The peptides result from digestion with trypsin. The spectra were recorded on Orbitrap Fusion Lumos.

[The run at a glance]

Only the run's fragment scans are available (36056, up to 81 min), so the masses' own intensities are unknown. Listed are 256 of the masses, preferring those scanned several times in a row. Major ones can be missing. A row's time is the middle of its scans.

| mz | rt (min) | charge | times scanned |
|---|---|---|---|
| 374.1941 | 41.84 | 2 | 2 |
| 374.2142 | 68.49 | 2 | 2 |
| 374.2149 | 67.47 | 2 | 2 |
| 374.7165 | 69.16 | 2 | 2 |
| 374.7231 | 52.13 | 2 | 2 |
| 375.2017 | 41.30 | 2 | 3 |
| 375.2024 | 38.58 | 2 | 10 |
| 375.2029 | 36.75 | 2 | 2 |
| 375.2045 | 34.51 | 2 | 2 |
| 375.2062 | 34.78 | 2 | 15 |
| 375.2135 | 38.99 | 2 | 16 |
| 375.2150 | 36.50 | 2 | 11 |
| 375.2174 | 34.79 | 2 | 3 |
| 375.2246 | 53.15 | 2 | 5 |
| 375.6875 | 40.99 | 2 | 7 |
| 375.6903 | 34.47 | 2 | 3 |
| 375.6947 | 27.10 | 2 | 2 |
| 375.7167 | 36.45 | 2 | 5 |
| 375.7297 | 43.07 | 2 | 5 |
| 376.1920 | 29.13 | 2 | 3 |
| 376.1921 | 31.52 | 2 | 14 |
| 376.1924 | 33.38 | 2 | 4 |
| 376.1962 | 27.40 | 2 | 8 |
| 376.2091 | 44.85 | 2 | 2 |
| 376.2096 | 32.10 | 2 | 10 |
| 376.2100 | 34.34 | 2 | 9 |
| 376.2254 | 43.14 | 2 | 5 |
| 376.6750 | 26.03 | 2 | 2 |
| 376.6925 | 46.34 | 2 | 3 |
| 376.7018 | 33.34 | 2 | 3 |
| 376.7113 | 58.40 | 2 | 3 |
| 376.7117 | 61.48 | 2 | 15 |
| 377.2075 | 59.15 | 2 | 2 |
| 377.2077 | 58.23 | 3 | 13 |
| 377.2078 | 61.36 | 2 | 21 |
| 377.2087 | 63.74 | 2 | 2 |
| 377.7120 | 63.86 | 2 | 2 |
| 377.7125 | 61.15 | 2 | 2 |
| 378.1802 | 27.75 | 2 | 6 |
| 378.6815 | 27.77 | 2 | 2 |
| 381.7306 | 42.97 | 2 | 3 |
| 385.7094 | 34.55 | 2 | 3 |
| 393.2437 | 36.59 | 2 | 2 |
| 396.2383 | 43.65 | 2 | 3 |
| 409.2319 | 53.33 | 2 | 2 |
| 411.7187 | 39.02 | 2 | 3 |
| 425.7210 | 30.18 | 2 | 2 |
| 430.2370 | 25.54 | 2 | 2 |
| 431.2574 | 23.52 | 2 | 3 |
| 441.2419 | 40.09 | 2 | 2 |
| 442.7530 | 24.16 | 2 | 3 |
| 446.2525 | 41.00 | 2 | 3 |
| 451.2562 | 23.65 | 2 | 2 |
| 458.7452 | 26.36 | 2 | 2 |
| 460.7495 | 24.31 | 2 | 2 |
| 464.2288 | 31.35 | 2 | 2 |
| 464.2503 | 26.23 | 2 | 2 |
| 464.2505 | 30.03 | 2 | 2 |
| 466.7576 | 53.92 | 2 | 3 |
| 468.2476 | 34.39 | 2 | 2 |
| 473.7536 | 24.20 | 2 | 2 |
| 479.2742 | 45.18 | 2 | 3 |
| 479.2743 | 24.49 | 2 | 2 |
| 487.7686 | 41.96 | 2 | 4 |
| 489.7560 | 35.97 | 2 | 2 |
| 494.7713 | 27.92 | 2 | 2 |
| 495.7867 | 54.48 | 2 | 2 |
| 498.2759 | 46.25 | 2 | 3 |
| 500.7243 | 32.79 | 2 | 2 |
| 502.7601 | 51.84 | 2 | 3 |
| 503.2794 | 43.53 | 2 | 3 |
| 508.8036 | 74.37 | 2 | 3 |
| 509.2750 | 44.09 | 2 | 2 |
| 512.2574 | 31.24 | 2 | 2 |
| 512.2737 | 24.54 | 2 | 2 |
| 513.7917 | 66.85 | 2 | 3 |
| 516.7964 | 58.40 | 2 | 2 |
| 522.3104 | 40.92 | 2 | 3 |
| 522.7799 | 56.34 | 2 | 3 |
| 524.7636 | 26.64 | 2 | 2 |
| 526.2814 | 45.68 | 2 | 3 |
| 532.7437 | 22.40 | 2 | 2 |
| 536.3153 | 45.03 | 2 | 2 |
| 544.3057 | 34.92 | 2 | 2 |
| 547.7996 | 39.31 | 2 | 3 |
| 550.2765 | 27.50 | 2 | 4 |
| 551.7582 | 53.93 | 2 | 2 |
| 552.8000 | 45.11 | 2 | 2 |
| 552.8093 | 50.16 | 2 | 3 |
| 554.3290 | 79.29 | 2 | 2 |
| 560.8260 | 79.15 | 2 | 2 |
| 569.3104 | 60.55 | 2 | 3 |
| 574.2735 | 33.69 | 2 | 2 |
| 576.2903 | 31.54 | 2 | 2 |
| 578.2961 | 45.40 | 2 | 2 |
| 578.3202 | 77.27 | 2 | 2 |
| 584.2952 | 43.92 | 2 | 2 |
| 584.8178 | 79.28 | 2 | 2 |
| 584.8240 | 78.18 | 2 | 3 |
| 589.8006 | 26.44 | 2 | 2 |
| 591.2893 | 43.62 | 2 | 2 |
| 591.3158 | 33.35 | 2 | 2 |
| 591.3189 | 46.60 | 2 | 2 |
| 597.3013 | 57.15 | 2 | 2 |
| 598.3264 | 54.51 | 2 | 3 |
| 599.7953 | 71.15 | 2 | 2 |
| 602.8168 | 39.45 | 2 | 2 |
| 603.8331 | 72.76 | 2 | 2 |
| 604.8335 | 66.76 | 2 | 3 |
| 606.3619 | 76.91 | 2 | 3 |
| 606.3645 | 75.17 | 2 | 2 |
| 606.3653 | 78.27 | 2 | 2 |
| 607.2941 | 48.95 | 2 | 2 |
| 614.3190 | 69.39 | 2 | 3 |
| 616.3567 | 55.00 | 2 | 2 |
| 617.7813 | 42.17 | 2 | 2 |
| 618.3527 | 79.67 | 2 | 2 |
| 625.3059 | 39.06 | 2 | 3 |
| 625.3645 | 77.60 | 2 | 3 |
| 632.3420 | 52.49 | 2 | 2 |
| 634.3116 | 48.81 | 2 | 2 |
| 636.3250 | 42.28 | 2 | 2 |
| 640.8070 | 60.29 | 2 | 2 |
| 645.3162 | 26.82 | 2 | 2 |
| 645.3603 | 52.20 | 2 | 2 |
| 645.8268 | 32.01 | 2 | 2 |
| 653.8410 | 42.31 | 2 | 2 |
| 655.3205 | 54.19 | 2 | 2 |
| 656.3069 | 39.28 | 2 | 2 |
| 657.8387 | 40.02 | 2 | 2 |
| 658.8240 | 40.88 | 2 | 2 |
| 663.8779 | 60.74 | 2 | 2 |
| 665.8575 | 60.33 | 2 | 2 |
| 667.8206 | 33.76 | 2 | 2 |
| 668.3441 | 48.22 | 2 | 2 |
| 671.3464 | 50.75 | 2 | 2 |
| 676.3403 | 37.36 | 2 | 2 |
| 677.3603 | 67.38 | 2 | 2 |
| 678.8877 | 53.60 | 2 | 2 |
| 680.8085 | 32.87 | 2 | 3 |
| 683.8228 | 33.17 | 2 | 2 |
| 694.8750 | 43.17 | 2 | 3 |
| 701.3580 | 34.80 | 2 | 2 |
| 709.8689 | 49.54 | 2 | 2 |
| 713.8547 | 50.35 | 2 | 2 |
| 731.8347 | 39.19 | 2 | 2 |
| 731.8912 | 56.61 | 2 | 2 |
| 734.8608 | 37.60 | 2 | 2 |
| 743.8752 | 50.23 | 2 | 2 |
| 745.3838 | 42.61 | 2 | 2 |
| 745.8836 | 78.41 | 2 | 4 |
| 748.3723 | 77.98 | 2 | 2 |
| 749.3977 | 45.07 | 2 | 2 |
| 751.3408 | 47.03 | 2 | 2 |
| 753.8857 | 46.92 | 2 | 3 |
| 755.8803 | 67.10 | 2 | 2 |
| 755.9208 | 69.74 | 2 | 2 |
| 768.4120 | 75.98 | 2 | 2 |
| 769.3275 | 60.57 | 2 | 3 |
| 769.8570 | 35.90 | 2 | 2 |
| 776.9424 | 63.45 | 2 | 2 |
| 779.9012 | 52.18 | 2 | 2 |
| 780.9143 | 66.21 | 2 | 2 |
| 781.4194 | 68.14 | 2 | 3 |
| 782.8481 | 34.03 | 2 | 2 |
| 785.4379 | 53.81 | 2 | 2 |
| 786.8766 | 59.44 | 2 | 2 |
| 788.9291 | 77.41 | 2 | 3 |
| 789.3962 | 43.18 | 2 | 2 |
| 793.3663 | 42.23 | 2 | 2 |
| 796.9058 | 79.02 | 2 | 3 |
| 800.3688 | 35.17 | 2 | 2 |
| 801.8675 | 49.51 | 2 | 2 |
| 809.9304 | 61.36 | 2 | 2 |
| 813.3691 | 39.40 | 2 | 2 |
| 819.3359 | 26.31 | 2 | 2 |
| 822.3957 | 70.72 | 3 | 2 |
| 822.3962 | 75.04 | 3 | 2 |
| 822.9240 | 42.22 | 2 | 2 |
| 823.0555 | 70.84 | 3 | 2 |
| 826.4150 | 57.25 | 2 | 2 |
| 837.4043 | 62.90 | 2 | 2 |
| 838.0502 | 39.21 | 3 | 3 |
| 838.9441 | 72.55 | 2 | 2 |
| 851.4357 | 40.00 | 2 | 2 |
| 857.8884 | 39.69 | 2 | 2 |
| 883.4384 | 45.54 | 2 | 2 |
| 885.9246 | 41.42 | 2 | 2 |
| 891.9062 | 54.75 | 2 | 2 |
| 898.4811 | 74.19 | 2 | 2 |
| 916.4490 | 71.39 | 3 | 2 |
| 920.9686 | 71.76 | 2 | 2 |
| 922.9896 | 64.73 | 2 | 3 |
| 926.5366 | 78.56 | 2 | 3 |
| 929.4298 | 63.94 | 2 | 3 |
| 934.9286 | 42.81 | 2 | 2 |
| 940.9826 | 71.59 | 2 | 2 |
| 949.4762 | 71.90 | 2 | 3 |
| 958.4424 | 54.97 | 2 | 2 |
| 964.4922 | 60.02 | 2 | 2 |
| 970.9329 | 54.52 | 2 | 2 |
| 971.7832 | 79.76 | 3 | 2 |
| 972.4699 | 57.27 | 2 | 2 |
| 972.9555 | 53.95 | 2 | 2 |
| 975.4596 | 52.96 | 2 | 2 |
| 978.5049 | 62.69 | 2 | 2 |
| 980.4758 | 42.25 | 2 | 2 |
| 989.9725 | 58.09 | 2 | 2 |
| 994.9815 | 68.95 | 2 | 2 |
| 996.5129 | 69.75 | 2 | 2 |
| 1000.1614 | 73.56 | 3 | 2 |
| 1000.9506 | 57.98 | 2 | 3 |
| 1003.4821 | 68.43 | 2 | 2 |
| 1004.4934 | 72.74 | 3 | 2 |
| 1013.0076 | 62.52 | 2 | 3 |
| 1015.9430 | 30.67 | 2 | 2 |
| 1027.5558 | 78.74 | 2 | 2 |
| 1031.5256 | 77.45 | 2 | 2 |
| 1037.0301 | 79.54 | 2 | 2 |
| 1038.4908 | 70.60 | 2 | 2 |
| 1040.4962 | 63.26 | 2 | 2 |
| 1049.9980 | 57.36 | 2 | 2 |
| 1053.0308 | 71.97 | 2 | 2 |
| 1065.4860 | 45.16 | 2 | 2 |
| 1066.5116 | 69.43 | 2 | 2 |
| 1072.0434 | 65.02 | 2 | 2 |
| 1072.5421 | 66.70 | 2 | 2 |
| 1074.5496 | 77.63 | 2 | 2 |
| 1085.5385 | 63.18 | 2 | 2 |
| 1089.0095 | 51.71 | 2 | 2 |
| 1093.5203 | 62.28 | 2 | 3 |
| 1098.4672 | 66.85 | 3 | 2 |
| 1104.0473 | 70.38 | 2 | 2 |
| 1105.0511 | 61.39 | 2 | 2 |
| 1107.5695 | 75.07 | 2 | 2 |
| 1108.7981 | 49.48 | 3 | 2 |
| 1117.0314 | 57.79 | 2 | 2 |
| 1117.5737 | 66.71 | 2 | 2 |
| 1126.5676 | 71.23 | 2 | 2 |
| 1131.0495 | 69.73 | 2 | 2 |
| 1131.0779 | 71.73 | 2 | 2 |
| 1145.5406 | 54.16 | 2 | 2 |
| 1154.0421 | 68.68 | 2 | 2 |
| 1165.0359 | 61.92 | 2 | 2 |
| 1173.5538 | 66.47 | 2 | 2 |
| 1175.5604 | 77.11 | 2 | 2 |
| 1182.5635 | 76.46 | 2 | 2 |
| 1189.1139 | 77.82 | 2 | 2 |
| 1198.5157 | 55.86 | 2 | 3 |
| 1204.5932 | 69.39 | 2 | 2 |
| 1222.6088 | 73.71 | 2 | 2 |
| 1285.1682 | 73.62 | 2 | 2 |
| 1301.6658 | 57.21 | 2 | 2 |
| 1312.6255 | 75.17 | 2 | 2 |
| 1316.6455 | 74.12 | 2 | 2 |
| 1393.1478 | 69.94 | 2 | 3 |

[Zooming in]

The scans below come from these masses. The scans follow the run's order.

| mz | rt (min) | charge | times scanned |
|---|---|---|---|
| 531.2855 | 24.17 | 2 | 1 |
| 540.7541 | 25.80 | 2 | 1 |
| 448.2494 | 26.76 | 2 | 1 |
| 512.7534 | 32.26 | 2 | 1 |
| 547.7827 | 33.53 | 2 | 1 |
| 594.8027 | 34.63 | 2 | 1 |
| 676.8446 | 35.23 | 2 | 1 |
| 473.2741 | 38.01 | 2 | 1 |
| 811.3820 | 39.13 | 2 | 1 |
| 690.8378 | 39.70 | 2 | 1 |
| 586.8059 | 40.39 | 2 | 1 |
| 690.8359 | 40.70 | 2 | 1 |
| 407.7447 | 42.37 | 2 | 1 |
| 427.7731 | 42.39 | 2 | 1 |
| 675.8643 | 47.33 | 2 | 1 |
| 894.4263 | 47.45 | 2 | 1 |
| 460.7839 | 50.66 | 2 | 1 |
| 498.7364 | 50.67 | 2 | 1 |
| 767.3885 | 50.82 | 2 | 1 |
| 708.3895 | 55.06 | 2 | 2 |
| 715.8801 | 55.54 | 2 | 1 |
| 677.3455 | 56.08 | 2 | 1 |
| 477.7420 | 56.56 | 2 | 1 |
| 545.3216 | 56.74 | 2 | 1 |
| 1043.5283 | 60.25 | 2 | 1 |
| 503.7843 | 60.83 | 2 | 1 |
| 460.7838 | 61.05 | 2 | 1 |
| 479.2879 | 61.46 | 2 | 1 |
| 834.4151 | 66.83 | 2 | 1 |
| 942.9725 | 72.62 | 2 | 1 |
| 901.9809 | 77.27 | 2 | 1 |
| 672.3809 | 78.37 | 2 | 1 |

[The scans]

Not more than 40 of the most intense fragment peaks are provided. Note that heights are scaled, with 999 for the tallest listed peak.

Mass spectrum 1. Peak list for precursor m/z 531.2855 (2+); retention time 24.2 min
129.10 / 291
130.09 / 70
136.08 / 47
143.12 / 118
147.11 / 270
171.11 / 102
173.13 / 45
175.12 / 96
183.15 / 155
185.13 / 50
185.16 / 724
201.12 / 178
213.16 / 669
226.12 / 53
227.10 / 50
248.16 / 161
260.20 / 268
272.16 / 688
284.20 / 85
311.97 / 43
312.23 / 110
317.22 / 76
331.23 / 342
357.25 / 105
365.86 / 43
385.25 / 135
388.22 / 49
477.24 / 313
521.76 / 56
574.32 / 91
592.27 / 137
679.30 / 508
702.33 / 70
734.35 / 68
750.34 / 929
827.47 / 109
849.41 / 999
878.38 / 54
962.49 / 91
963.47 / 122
Peaks accounted for: int VA-28 = 143.12; int VA = 171.11; y1 = 175.12; a2 = 185.16; b2 = 213.16; int LVA = 284.20; b3 = 312.23; y5 = 477.24; y6 = 592.27; y7 = 679.30; y8 = 750.34; y9 = 849.41; y10 = 962.49
Rank 1: VLVASDSASGR (very strong, 99%)

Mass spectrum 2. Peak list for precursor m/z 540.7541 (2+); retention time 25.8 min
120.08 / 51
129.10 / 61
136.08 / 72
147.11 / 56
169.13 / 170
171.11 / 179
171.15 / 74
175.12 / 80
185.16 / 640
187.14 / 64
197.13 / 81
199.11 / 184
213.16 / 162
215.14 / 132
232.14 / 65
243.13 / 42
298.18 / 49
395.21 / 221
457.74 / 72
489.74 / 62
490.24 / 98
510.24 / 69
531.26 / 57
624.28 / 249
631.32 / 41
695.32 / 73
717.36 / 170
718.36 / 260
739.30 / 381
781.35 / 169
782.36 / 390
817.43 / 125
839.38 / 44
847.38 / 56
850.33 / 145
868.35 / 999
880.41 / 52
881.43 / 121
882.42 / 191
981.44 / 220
Peaks accounted for: Y immonium = 136.08; y1 = 175.12; a2 = 185.16; b2 = 213.16; int LE-28 = 215.14; y2 = 232.14; int LE = 243.13; y3 = 395.21; y4 = 510.24; y5 = 624.28; y6 = 739.30; y7-18 = 850.33; y7 = 868.35
Rank 1: VLEDNDYGR (very strong, 99%)

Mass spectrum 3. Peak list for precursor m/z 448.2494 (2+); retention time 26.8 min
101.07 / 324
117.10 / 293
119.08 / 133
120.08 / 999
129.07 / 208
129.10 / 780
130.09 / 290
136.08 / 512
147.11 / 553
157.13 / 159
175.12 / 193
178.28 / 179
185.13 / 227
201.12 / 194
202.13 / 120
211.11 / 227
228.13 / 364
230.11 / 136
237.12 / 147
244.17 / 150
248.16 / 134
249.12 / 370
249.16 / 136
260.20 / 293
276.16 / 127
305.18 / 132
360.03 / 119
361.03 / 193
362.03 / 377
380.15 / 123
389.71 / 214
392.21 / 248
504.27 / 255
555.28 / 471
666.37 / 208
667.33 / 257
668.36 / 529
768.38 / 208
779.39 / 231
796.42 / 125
Peaks accounted for: Q immonium = 101.07; y1-18 = 129.10; y1-17 = 130.09; Y immonium = 136.08; y1 = 147.11; b2-17 = 211.11; b2 = 228.13; y2 = 248.16; y3 = 305.18; y7-18^2 = 389.71; y4 = 392.21; y5 = 555.28; y6 = 668.36; y7-17 = 779.39; y7 = 796.42
Rank 1: VQIYSGTK (very strong, 99%)

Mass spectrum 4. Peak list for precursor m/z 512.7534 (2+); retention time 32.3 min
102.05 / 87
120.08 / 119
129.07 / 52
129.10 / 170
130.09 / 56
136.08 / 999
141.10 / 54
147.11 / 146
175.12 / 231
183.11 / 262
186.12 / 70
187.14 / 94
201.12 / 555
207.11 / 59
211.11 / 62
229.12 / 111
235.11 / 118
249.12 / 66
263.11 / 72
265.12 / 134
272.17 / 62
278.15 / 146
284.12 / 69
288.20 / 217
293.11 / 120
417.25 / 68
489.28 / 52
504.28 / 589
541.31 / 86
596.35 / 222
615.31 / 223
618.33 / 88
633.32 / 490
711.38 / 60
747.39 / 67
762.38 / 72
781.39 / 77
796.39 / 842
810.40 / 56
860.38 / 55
Peaks accounted for: a1 = 102.05; Y immonium = 136.08; y1 = 175.12; a2 = 201.12; b2-18 = 211.11; b2 = 229.12; int YE-28 = 265.12; y2 = 288.20; int YE = 293.11; y3 = 417.25; y4 = 504.28; y5-18 = 615.31; y5 = 633.32; y6 = 796.39
Rank 1: EVYESEIR (strong, 95%)

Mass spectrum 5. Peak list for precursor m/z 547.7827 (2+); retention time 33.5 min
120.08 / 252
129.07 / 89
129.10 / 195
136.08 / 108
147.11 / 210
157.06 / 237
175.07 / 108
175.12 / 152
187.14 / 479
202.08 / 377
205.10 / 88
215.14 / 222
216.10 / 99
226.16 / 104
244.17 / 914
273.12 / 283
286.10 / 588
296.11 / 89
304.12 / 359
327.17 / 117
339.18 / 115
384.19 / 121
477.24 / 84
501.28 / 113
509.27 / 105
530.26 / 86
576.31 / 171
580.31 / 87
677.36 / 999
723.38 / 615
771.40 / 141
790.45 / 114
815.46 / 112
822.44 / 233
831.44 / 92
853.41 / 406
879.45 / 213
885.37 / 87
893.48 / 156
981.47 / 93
Peaks accounted for: F immonium = 120.08; y1 = 175.12; b2 = 202.08; b3 = 273.12; y4 = 477.24; y5 = 576.31; y6 = 723.38; y7 = 822.44; y8 = 893.48
Rank 1: SNAVFVNTSR (strong, 90%)

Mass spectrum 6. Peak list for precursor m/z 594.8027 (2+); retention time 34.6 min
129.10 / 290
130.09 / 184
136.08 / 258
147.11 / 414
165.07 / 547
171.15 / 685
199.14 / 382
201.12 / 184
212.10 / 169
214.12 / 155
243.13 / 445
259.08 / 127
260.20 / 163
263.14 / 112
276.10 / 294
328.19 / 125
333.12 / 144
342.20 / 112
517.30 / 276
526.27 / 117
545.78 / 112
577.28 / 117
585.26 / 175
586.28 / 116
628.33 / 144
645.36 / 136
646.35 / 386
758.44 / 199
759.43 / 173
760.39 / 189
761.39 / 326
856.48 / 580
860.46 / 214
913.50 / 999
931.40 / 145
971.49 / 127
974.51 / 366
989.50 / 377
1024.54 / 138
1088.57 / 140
Peaks accounted for: y1-18 = 129.10; y1-17 = 130.09; y1 = 147.11; b2-64 = 212.10; b2-17 = 259.08; y2 = 260.20; b2 = 276.10; b3 = 333.12; y4 = 517.30; y5-18 = 628.33; y5 = 646.35; y6 = 759.43; y7 = 856.48; y8 = 913.50; y9-17 = 1024.54
Rank 1: M(+15.99)QGPLEEQLK (very strong, 99%)

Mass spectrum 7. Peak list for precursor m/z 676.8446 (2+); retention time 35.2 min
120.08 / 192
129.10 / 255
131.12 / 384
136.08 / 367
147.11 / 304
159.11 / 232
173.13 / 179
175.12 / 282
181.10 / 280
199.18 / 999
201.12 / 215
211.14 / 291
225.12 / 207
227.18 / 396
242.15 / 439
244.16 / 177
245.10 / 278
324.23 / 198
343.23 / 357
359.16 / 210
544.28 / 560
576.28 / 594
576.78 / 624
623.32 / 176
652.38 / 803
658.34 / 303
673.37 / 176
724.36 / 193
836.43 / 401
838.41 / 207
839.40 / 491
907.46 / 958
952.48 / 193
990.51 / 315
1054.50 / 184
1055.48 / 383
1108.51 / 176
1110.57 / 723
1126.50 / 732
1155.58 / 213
Peaks accounted for: F immonium = 120.08; y1-18 = 129.10; y1 = 147.11; a2 = 199.18; b2 = 227.18; y5 = 623.32; y6 = 724.36; y7 = 839.40; y9 = 1055.48; y10-18 = 1108.51; y10 = 1126.50
Rank 1: LLADTDTSNFQK (strong, 85%); none of these (very weak, 15%)

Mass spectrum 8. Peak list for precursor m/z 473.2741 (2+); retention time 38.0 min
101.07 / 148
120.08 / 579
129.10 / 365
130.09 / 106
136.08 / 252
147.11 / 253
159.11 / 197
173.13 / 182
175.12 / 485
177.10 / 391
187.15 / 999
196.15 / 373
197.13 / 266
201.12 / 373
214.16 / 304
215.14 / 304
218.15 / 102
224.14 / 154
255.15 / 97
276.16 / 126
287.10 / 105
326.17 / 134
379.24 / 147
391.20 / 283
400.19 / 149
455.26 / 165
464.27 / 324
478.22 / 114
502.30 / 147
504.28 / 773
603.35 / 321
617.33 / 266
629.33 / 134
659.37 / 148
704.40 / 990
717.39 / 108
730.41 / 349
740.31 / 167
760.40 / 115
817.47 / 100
Peaks accounted for: a1 = 101.07; y1 = 175.12; a2 = 214.16; b2-18 = 224.14; b3-17 = 326.17; y3 = 391.20; precursor-18^2 = 464.27; y4 = 504.28; y5 = 603.35; y6 = 704.40; y7 = 817.47
Rank 1: QLTVLTDR (very strong, 99%)

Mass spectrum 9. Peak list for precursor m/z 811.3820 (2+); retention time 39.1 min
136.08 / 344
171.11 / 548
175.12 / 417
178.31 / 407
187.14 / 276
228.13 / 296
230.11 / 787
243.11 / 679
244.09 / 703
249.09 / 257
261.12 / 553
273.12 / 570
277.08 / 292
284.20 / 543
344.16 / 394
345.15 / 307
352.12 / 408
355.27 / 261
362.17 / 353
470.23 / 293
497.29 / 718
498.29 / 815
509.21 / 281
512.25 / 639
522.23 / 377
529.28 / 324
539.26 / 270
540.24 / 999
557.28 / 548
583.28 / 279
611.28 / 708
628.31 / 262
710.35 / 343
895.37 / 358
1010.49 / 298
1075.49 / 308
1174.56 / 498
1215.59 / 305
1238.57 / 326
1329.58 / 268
Peaks accounted for: int GVA = 228.13; y2-18 = 243.11; y2-17 = 244.09; y2 = 261.12; b3 = 273.12; b4 = 344.16; y3-17 = 345.15; y3 = 362.17; y4 = 509.21; a7 = 529.28; b7-18 = 539.26; b7-17 = 540.24; b7 = 557.28; b8-17 = 611.28; b8 = 628.31; b9-17 = 710.35; y8 = 895.37
Rank 1: ASNAGGVAVSGLEM(+15.99)TQN (very strong, 99%)

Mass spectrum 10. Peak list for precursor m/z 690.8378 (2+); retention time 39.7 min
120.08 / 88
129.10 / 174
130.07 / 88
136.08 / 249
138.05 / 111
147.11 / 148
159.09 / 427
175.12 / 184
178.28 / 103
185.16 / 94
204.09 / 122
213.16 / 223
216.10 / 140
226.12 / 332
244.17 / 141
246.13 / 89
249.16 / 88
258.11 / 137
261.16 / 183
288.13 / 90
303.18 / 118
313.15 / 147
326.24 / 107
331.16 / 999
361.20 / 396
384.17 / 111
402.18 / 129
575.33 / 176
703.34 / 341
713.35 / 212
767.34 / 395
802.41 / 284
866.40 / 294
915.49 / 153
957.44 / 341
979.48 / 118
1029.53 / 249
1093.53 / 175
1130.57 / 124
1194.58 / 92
Peaks accounted for: W immonium = 159.09; y1 = 175.12; b2 = 288.13; y2 = 303.18; y6^2 = 384.17; b3 = 402.18; y6-64 = 703.34; y6 = 767.34; y7-64 = 802.41; y7 = 866.40; y8-64 = 915.49; y8 = 979.48; y9-64 = 1029.53; y9 = 1093.53; y10 = 1194.58
Rank 1: WTNLVTM(+15.99)SEQR (very strong, 99%)

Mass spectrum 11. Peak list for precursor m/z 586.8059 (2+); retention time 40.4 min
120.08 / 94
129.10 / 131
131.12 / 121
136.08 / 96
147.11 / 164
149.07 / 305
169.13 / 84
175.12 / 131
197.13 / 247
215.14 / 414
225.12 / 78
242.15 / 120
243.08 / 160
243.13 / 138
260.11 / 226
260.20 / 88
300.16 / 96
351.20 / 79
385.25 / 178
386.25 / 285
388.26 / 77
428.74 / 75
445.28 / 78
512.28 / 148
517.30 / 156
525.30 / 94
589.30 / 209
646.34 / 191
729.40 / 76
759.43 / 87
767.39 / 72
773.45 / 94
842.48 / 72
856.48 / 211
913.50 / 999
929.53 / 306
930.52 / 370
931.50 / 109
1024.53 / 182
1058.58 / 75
Relative to scan 6, this peptide measures about 15.99 Da lighter. Recurring here: scan 6's y1, y2, y4, y5, y6, y7 and y8. Shifted by that mass: that scan's b2 to 260.11.
Peaks accounted for: y1-18 = 129.10; y1 = 147.11; b2-17 = 243.08; b2 = 260.11; y2 = 260.20; y3 = 388.26; y7^2 = 428.74; y9-18^2 = 512.28; y4 = 517.30; y5 = 646.34; y6 = 759.43; y7 = 856.48; y8 = 913.50; y9-17 = 1024.53
Rank 1: MQGPLEEQLK (very strong, 99%)

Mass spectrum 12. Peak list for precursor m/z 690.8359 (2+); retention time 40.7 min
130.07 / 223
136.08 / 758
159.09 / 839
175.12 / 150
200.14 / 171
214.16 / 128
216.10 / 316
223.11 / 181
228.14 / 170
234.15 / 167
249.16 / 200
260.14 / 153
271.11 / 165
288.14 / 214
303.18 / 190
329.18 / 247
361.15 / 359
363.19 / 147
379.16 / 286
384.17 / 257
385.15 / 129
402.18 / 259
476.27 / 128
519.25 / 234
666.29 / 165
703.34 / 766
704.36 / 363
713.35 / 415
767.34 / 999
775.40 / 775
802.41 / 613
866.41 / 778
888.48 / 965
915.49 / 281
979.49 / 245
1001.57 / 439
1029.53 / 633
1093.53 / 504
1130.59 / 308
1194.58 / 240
The same precursor as scan 10. The peaks in common include that scan's y1, y2, y6, y6^2, y7, y8, y9 and y10.
Peaks accounted for: W immonium = 159.09; y1 = 175.12; a2 = 260.14; b2 = 288.14; y2 = 303.18; int TNL = 329.18; y6^2 = 384.17; b3-17 = 385.15; b3 = 402.18; y4 = 519.25; y5 = 666.29; y6-64 = 703.34; y6 = 767.34; y7-64 = 802.41; y7 = 866.41; y8-64 = 915.49; y8 = 979.49; y9-64 = 1029.53; y9 = 1093.53; y10-64 = 1130.59; y10 = 1194.58
Rank 1: WTNLVTM(+15.99)SEQR (very strong, 99%)
Another precursor seems to contribute: YSQILANNLESK (2+, m/z 690.36): y2 = 234.15; y3 = 363.19; b3 = 379.16; y4 = 476.27; y6 = 704.36; y7 = 775.40; y8 = 888.48; y9 = 1001.57

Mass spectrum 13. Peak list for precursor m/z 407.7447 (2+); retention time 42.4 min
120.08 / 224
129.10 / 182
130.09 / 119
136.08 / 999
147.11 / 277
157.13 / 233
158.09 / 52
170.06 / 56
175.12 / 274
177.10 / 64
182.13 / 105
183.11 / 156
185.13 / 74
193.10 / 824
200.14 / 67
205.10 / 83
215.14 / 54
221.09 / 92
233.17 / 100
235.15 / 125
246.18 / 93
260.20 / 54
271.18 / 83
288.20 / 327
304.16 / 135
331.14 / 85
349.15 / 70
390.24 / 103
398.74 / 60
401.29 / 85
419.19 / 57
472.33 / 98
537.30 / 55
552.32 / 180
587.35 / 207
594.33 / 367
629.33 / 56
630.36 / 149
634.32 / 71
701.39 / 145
Peaks accounted for: y1-17 = 158.09; y1 = 175.12; a2 = 200.14; y2-17 = 271.18; y2 = 288.20; precursor-18^2 = 398.74; y3 = 401.29; y4 = 472.33; y5 = 587.35
Rank 1: QVDALLR (moderate, 80%); ALNDLIR (very weak, 20%)
Another sequence also explains some of the peaks.

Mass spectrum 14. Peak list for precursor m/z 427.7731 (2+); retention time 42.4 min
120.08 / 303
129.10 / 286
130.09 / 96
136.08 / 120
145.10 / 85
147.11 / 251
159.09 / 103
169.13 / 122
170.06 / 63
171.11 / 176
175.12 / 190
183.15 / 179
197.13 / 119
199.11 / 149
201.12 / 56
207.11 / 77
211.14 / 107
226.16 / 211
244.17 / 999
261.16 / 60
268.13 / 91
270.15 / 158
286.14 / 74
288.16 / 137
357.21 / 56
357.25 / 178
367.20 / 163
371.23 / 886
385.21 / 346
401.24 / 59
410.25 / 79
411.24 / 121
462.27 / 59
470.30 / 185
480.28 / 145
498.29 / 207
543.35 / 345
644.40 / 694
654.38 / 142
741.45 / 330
Peaks accounted for: y1-18 = 129.10; y1-17 = 130.09; y1 = 147.11; int TP-28 = 171.11; int IP-28 = 183.15; b2-18 = 197.13; int TP = 199.11; int IP = 211.14; y2-18 = 226.16; y2 = 244.17; int TPS-18 = 268.13; int TPS = 286.14; y3 = 357.25; y7^2 = 371.23; int TPSV = 385.21; a5 = 470.30; b5-18 = 480.28; b5 = 498.29; y5 = 543.35; y7 = 741.45
Rank 1: LTPSVIPK (weak, 60%); LPTSVIPK (weak, 40%)
The peaks leave doubt about the order of one residue pair.

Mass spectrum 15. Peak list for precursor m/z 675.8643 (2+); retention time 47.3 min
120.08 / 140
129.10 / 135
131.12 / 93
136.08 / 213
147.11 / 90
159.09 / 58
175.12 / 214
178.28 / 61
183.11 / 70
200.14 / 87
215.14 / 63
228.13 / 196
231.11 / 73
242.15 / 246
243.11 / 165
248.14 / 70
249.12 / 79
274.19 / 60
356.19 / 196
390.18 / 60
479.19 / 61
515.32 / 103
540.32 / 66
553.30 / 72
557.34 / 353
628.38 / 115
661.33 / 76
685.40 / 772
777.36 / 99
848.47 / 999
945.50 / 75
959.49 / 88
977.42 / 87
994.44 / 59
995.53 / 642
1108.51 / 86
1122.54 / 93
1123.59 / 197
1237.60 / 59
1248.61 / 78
Peaks accounted for: F immonium = 120.08; Y immonium = 136.08; y1 = 175.12; a2 = 200.14; b2 = 228.13; int NQ = 243.11; b3 = 356.19; int NQF = 390.18; y5-17 = 540.32; y10-18^2 = 553.30; y5 = 557.34; y6 = 628.38; y7 = 685.40; b7-17 = 777.36; y8 = 848.47; y9 = 995.53; y10 = 1123.59
Rank 1: INQFYGAPTAIR (very strong, 99%)

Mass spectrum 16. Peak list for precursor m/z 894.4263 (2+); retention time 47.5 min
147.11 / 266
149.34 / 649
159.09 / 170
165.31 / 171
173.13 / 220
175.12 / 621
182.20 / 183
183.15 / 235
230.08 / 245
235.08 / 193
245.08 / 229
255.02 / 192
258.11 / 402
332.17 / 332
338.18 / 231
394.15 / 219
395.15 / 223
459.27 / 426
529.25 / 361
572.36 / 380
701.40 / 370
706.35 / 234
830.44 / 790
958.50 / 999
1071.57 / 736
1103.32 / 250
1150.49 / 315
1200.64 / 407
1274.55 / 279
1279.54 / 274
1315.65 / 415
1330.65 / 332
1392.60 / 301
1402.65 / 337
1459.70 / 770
Peaks accounted for: y1 = 175.12; int DE = 245.08; b3 = 258.11; y4 = 459.27; y5 = 572.36; y6 = 701.40; y7 = 830.44; y8 = 958.50; y9 = 1071.57; y10 = 1200.64; y11 = 1315.65; y12 = 1402.65; y13 = 1459.70
Rank 1: EGAAGSDEIQEEIANVR (very strong, 99%)

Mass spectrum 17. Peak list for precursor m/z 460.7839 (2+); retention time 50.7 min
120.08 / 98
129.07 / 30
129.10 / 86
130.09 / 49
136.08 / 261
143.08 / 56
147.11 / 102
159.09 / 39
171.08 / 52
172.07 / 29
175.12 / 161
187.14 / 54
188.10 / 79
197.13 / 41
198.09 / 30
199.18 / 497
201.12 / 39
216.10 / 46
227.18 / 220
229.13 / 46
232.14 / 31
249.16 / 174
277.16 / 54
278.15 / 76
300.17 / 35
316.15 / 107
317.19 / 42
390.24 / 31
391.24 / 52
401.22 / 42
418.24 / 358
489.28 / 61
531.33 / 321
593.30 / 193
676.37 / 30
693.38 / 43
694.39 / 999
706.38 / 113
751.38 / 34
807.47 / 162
Peaks accounted for: Y immonium = 136.08; int AA = 143.08; y1 = 175.12; a2 = 199.18; b2 = 227.18; y2-17 = 229.13; int LY-28 = 249.16; int LY = 277.16; y3-17 = 300.17; y3 = 317.19; b3 = 390.24; y4-17 = 401.22; y4 = 418.24; y5 = 531.33; y6 = 694.39; y7 = 807.47
Rank 1: LLYITAAR (very strong, 99%)

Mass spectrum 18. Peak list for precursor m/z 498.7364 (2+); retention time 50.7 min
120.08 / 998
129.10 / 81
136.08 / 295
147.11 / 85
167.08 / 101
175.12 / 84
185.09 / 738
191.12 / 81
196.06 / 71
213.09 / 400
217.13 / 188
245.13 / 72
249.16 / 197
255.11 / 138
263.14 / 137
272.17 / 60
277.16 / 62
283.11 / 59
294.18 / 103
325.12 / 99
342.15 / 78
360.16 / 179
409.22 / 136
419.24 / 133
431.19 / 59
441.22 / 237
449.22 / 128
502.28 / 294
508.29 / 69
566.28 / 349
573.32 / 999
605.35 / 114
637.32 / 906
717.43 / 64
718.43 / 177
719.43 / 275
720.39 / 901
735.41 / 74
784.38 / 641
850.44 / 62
Peaks accounted for: F immonium = 120.08; a2 = 185.09; b2 = 213.09; y2-18 = 245.13; y2 = 263.14; b3-18 = 342.15; b3 = 360.16; y7-64^2 = 409.22; y3 = 419.24; b4 = 431.19; y7^2 = 441.22; y4-64 = 502.28; y4 = 566.28; y5-64 = 573.32; y5 = 637.32; y6-64 = 720.39; y6 = 784.38
Rank 1: DPFAM(+15.99)RPF (very strong, 99%)

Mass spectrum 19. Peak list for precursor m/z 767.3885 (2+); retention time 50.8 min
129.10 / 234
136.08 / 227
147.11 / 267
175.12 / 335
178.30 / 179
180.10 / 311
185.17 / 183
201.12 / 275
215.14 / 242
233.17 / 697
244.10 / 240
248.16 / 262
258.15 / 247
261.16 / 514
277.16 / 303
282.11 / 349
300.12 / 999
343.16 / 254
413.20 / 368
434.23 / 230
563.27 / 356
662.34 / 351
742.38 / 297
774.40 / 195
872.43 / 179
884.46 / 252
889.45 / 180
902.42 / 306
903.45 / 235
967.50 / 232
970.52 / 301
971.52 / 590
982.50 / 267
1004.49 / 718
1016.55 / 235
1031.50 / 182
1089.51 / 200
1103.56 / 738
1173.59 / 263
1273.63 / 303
Peaks accounted for: y1-18 = 129.10; y1 = 147.11; int TL = 215.14; int DQ = 244.10; y2 = 248.16; b3-18 = 300.12; int VDQ = 343.16; b4-18 = 413.20; y4 = 434.23; y5 = 563.27; y6 = 662.34; b8 = 872.43; y8 = 889.45; y9 = 1004.49; y10 = 1103.56
Rank 1: DTTLVDQVVEADTK (very strong, 99%)

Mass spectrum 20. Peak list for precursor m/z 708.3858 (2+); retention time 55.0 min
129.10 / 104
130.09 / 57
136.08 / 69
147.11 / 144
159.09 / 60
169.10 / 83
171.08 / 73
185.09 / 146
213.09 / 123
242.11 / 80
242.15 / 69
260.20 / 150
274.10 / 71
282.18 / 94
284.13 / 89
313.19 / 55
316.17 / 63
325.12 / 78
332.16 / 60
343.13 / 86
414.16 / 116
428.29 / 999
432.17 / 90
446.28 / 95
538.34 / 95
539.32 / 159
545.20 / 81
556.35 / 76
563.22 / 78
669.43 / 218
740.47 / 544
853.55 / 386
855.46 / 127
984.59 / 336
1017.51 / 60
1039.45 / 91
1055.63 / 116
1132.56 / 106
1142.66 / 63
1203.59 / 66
Peaks accounted for: y1-18 = 129.10; y1-17 = 130.09; y1 = 147.11; int PA = 169.10; int LQ = 242.15; y2 = 260.20; b3 = 274.10; int PAL = 282.18; int ALQ = 313.19; int AMI = 316.17; b4-18 = 343.13; b5-18 = 414.16; y4 = 428.29; b5 = 432.17; y5-17 = 539.32; b6-18 = 545.20; y5 = 556.35; b6 = 563.22; y6 = 669.43; y7 = 740.47; y8 = 853.55; y9 = 984.59; y10 = 1055.63; y11 = 1142.66
Rank 1: GDTSAMIALQPALK (very strong, 99%)

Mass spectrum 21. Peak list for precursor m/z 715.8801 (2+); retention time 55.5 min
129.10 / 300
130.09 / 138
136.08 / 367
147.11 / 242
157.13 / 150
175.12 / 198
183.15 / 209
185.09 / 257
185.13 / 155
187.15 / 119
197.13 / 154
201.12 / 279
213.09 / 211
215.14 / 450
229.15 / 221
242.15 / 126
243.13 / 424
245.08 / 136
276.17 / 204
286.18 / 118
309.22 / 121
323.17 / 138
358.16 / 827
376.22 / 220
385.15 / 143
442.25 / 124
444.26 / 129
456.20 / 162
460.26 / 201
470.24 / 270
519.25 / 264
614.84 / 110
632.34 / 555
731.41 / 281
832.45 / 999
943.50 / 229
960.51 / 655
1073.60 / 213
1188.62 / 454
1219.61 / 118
Peaks accounted for: y1 = 175.12; int TV = 201.12; a2 = 215.14; int LQ = 242.15; b2 = 243.13; int ED = 245.08; y2 = 276.17; b3 = 358.16; y4 = 519.25; y5 = 632.34; y6 = 731.41; y7 = 832.45; y8-17 = 943.50; y8 = 960.51; y9 = 1073.60; y10 = 1188.62
Rank 1: IEDLQTVLNETR (very strong, 99%)

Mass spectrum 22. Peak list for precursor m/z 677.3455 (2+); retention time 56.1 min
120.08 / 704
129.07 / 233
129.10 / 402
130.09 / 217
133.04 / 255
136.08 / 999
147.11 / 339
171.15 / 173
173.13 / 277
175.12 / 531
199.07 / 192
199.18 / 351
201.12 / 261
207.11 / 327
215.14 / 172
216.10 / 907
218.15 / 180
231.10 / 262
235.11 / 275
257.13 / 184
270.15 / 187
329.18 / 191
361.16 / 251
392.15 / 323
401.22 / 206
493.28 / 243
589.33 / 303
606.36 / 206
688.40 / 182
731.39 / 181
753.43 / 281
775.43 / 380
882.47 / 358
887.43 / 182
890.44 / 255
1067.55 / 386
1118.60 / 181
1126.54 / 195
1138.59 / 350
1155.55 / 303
Peaks accounted for: F immonium = 120.08; int AG = 129.07; y1-18 = 129.10; y1-17 = 130.09; y1 = 147.11; b2-17 = 199.07; y2-17 = 201.12; b2 = 216.10; y2 = 218.15; int AGQ = 257.13; y3-17 = 329.18; y4 = 493.28; y5-17 = 589.33; y5 = 606.36; y6 = 753.43; y7 = 882.47; y9 = 1067.55; y10 = 1138.59
Rank 1: TNAGQEFLFQAK (very strong, 99%)

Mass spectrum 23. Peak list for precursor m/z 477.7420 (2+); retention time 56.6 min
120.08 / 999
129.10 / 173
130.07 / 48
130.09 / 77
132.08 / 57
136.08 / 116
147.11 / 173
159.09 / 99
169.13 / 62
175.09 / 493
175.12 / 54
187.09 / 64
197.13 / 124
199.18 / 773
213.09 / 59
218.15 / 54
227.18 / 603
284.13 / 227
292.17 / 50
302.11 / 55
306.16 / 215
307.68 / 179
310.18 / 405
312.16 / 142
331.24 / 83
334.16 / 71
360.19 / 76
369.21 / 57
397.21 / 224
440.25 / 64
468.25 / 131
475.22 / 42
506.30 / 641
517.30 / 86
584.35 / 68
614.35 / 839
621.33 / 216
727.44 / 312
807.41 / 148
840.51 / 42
Peaks accounted for: F immonium = 120.08; y1-18 = 129.10; y1-17 = 130.09; Y immonium = 136.08; y1 = 147.11; W immonium = 159.09; y2-18 = 292.17; a2 = 306.16; y2 = 310.18; int DPV = 312.16; b2 = 334.16; int PVY = 360.19; int DPVY = 475.22; y4 = 506.30; y5 = 621.33; y6 = 807.41
Rank 1: FWDPVYK (very strong, 99%)

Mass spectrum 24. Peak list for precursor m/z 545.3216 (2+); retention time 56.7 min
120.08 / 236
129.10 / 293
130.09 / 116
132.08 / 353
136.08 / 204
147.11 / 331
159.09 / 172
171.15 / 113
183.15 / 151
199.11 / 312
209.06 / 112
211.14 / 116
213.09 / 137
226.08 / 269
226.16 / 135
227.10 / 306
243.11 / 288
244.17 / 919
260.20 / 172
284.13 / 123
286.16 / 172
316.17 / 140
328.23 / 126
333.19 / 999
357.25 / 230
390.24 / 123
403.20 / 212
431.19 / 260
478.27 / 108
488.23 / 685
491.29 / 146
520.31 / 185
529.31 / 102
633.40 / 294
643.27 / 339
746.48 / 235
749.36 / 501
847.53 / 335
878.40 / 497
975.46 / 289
Peaks accounted for: y1-18 = 129.10; y1-17 = 130.09; Y immonium = 136.08; y1 = 147.11; b2-17 = 226.08; y2-18 = 226.16; b2 = 243.11; y2 = 244.17; int TIL = 328.23; y3 = 357.25; int ILY = 390.24; int TILY = 491.29; y4 = 520.31; y5 = 633.40; y6 = 746.48; y7 = 847.53
Rank 1: NQTILYLPK (very strong, 99%)

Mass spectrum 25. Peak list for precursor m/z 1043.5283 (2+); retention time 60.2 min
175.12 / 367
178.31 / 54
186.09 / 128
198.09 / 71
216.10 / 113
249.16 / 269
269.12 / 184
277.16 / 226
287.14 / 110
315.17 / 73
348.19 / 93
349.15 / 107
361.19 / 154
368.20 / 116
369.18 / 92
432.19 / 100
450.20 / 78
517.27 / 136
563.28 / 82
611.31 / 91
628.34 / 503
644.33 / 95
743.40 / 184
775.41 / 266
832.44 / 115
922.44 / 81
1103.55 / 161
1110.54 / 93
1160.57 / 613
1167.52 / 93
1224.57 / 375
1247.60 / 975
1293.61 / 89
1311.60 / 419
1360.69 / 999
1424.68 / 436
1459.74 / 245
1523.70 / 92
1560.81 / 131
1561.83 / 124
Peaks accounted for: y1 = 175.12; int AN = 186.09; int NT-18 = 198.09; int NT = 216.10; a2 = 249.16; int ANT-18 = 269.12; b2 = 277.16; int ANT = 287.14; int NTV = 315.17; b3 = 348.19; int YAN = 349.15; y3 = 361.19; int YANT = 450.20; b5 = 563.28; y6-17 = 611.31; y6 = 628.34; b6-18 = 644.33; y7 = 775.41; y8 = 922.44; y11-64 = 1103.55; y10 = 1110.54; y12-64 = 1160.57; y12 = 1224.57; y13-64 = 1247.60; b13-18 = 1293.61; b13 = 1311.60; y14-64 = 1360.69; y14 = 1424.68; y16-64 = 1560.81
Rank 1: LYANTVLSGGSTM(+15.99)FPGIADR (very strong, 99%)

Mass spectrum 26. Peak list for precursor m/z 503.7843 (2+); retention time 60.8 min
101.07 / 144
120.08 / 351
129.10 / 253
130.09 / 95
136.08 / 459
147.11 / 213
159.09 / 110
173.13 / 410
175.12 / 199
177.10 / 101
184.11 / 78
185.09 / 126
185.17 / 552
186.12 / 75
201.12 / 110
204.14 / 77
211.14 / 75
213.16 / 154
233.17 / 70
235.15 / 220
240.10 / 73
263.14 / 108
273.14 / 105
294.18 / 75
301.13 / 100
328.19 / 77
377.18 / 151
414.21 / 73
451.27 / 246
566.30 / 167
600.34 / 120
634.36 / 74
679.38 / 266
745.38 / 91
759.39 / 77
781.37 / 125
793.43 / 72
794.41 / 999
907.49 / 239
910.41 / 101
Peaks accounted for: Y immonium = 136.08; y1 = 175.12; a2 = 185.17; b2 = 213.16; b3 = 328.19; y3 = 451.27; y4 = 566.30; y5 = 679.38; y6 = 794.41; y7 = 907.49
Rank 1: VLDIDLYR (very strong, 99%)

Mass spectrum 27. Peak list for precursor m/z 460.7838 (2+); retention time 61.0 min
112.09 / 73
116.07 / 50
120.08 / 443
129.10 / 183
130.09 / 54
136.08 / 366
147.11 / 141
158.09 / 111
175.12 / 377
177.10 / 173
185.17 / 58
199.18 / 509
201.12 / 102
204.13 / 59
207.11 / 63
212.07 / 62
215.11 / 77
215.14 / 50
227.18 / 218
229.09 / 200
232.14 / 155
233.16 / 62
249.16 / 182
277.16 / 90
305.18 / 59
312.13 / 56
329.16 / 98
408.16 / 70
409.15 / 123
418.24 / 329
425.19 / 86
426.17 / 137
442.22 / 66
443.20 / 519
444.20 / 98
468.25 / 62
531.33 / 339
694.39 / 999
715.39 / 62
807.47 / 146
The same precursor as scan 17, but 10 min later. Recurring here: that scan's b2, y1, y4, y5, y6 and y7.
Peaks accounted for: R-17 immonium = 112.09; Y immonium = 136.08; y1-17 = 158.09; y1 = 175.12; a2 = 199.18; int IT = 215.14; b2 = 227.18; int LY-28 = 249.16; int LY = 277.16; y4 = 418.24; y5 = 531.33; y6 = 694.39; y7 = 807.47
Rank 1: LLYITAAR (strong, 85%); LIYTVVGR (very weak, 15%)
Another sequence also explains some of the peaks.

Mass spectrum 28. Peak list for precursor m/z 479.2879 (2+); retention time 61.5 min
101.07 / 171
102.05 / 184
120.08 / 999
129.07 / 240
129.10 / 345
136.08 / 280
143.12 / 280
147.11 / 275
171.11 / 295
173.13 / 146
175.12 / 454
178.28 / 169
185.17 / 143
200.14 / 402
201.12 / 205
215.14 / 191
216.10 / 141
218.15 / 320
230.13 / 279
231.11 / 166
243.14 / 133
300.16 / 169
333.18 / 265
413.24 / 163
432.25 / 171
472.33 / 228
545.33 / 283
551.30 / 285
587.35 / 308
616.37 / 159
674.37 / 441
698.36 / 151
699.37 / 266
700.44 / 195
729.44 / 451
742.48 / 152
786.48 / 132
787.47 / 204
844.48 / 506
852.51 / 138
Peaks accounted for: E immonium = 102.05; y1-18 = 129.10; a2 = 143.12; y1 = 147.11; b2 = 171.11; y2-18 = 200.14; y2-17 = 201.12; y2 = 218.15; int GIE = 300.16; y3 = 333.18; b4 = 413.24; y4 = 432.25; y5 = 545.33; y6 = 674.37; y8 = 844.48
Rank 1: LGIELVDAK (very strong, 99%)

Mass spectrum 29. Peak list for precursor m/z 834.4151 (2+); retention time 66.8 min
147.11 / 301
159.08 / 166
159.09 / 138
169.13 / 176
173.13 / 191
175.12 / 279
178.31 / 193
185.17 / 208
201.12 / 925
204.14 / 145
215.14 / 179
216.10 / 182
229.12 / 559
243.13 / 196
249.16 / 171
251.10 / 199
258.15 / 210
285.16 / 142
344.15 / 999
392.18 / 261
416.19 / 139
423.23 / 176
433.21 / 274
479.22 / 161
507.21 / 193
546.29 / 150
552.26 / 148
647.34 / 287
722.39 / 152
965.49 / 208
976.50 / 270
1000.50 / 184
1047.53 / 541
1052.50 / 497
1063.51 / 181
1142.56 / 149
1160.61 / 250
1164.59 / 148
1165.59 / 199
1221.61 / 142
Peaks accounted for: y1 = 147.11; int AS = 159.08; a2 = 201.12; y2 = 204.14; int TL = 215.14; b2 = 229.12; int LE = 243.13; b3 = 344.15; int LDY = 392.18; y4-17 = 416.19; y4 = 433.21; a4 = 479.22; b4 = 507.21; y5 = 546.29; y6 = 647.34; y9 = 976.50; y10 = 1047.53; y11 = 1160.61
Rank 1: DLDYLASLETLDNGK via the M+1 peak (very strong, 99%)

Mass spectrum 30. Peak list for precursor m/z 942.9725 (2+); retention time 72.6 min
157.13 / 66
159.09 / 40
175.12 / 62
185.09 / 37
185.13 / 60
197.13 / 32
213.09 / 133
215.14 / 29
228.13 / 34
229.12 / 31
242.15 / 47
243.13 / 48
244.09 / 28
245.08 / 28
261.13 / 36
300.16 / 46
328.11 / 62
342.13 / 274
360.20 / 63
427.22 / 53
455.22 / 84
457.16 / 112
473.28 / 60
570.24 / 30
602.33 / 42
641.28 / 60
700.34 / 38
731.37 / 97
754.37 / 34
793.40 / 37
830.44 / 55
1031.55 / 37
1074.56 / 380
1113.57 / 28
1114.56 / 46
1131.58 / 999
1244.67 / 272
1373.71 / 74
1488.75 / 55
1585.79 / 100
Peaks accounted for: a2 = 157.13; y1 = 175.12; int DP-28 = 185.09; b2 = 185.13; int DP = 213.09; int EI-28 = 215.14; int LD = 229.12; int EI = 243.13; int N(+0.98)E = 245.08; b3 = 300.16; int DPN(+0.98) = 328.11; int PN(+0.98)E = 342.13; y3 = 360.20; int PN(+0.98)EI = 455.22; int DPN(+0.98)E = 457.16; y4 = 473.28; y5 = 602.33; b6 = 641.28; y6 = 731.37; b7 = 754.37; y14^2 = 793.40; y7 = 830.44; y9 = 1074.56; y10-18 = 1113.57; y10-17 = 1114.56; y10 = 1131.58; y11 = 1244.67; y12 = 1373.71; y13 = 1488.75; y14 = 1585.79
Rank 1: ALDPN(+0.98)EIGPFVEELANR (very strong, 99%)

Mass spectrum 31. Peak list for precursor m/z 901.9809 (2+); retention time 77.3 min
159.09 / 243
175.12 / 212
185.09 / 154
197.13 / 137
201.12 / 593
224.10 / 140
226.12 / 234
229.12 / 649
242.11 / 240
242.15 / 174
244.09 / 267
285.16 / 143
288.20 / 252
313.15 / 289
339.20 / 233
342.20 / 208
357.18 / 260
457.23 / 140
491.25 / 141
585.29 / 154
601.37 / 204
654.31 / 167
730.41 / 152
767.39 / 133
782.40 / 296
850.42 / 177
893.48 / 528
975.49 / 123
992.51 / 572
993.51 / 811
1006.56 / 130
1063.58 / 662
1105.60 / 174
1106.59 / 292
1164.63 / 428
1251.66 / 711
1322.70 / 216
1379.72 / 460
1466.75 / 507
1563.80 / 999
Peaks accounted for: a2 = 201.12; b2 = 229.12; b3 = 342.20; int LDQ = 357.18; b4 = 457.23; y4 = 491.25; b5 = 585.29; y5 = 654.31; precursor-17^2 = 893.48; y8-17 = 975.49; y8 = 992.51; y9 = 1105.60
Rank 1: DLLDQILPQLYNETK (very strong, 99%)
Another precursor seems to contribute: AAVPSGASTGIYEALELR (2+, m/z 902.98): y1 = 175.12; b3 = 242.15; y2 = 288.20; b4 = 339.20; y5 = 601.37; y6 = 730.41; y8 = 1006.56; y9 = 1063.58; y10 = 1164.63; y11 = 1251.66; y12 = 1322.70; y13 = 1379.72; y14 = 1466.75; y15 = 1563.80

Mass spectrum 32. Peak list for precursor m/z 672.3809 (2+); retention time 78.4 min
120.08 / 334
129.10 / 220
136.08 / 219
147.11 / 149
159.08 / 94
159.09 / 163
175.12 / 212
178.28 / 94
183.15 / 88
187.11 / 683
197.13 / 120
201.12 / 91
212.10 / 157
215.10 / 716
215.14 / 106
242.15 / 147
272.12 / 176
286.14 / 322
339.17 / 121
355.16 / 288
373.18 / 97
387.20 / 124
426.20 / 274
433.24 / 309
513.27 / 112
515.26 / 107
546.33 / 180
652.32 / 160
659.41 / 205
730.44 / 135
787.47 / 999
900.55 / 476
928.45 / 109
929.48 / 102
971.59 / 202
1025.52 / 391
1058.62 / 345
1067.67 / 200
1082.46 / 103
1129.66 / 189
Peaks accounted for: y1-18 = 129.10; y1 = 147.11; int AS = 159.08; a2 = 187.11; b2 = 215.10; int ALG = 242.15; b3 = 286.14; b4-18 = 355.16; b4 = 373.18; b5-18 = 426.20; y4 = 433.24; y5 = 546.33; y6 = 659.41; y7 = 730.44; y8 = 787.47; y9 = 900.55; y10 = 971.59; y11 = 1058.62; y12 = 1129.66
Rank 1: DVASALGALINATK (very strong, 99%)

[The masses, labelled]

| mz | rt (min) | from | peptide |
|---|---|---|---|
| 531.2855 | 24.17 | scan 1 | VLVASDSASGR |
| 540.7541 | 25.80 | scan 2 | VLEDNDYGR |
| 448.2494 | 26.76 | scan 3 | VQIYSGTK |
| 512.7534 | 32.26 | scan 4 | EVYESEIR |
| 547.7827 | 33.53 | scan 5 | SNAVFVNTSR |
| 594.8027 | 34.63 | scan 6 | M(+15.99)QGPLEEQLK |
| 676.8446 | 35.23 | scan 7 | LLADTDTSNFQK |
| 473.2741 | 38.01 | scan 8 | QLTVLTDR |
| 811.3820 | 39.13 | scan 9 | ASNAGGVAVSGLEM(+15.99)TQN |
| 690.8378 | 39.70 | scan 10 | WTNLVTM(+15.99)SEQR |
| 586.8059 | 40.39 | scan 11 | MQGPLEEQLK |
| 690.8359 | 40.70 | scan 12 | WTNLVTM(+15.99)SEQR |
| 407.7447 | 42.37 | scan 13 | QVDALLR (uncertain) |
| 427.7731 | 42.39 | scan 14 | LTPSVIPK (uncertain) |
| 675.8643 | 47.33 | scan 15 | INQFYGAPTAIR |
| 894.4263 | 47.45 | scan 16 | EGAAGSDEIQEEIANVR |
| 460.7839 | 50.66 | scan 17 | LLYITAAR |
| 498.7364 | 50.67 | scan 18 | DPFAM(+15.99)RPF |
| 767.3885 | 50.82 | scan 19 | DTTLVDQVVEADTK |
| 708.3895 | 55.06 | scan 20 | GDTSAMIALQPALK |
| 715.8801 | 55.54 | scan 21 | IEDLQTVLNETR |
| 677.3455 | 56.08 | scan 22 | TNAGQEFLFQAK |
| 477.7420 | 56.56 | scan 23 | FWDPVYK |
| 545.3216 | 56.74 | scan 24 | NQTILYLPK |
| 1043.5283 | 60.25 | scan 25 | LYANTVLSGGSTM(+15.99)FPGIADR |
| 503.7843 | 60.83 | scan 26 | VLDIDLYR |
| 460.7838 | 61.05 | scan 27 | LLYITAAR |
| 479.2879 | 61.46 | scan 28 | LGIELVDAK |
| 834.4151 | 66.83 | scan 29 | DLDYLASLETLDNGK via the M+1 peak |
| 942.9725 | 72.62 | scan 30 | ALDPN(+0.98)EIGPFVEELANR |
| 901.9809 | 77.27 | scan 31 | DLLDQILPQLYNETK |
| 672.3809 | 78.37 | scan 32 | DVASALGALINATK |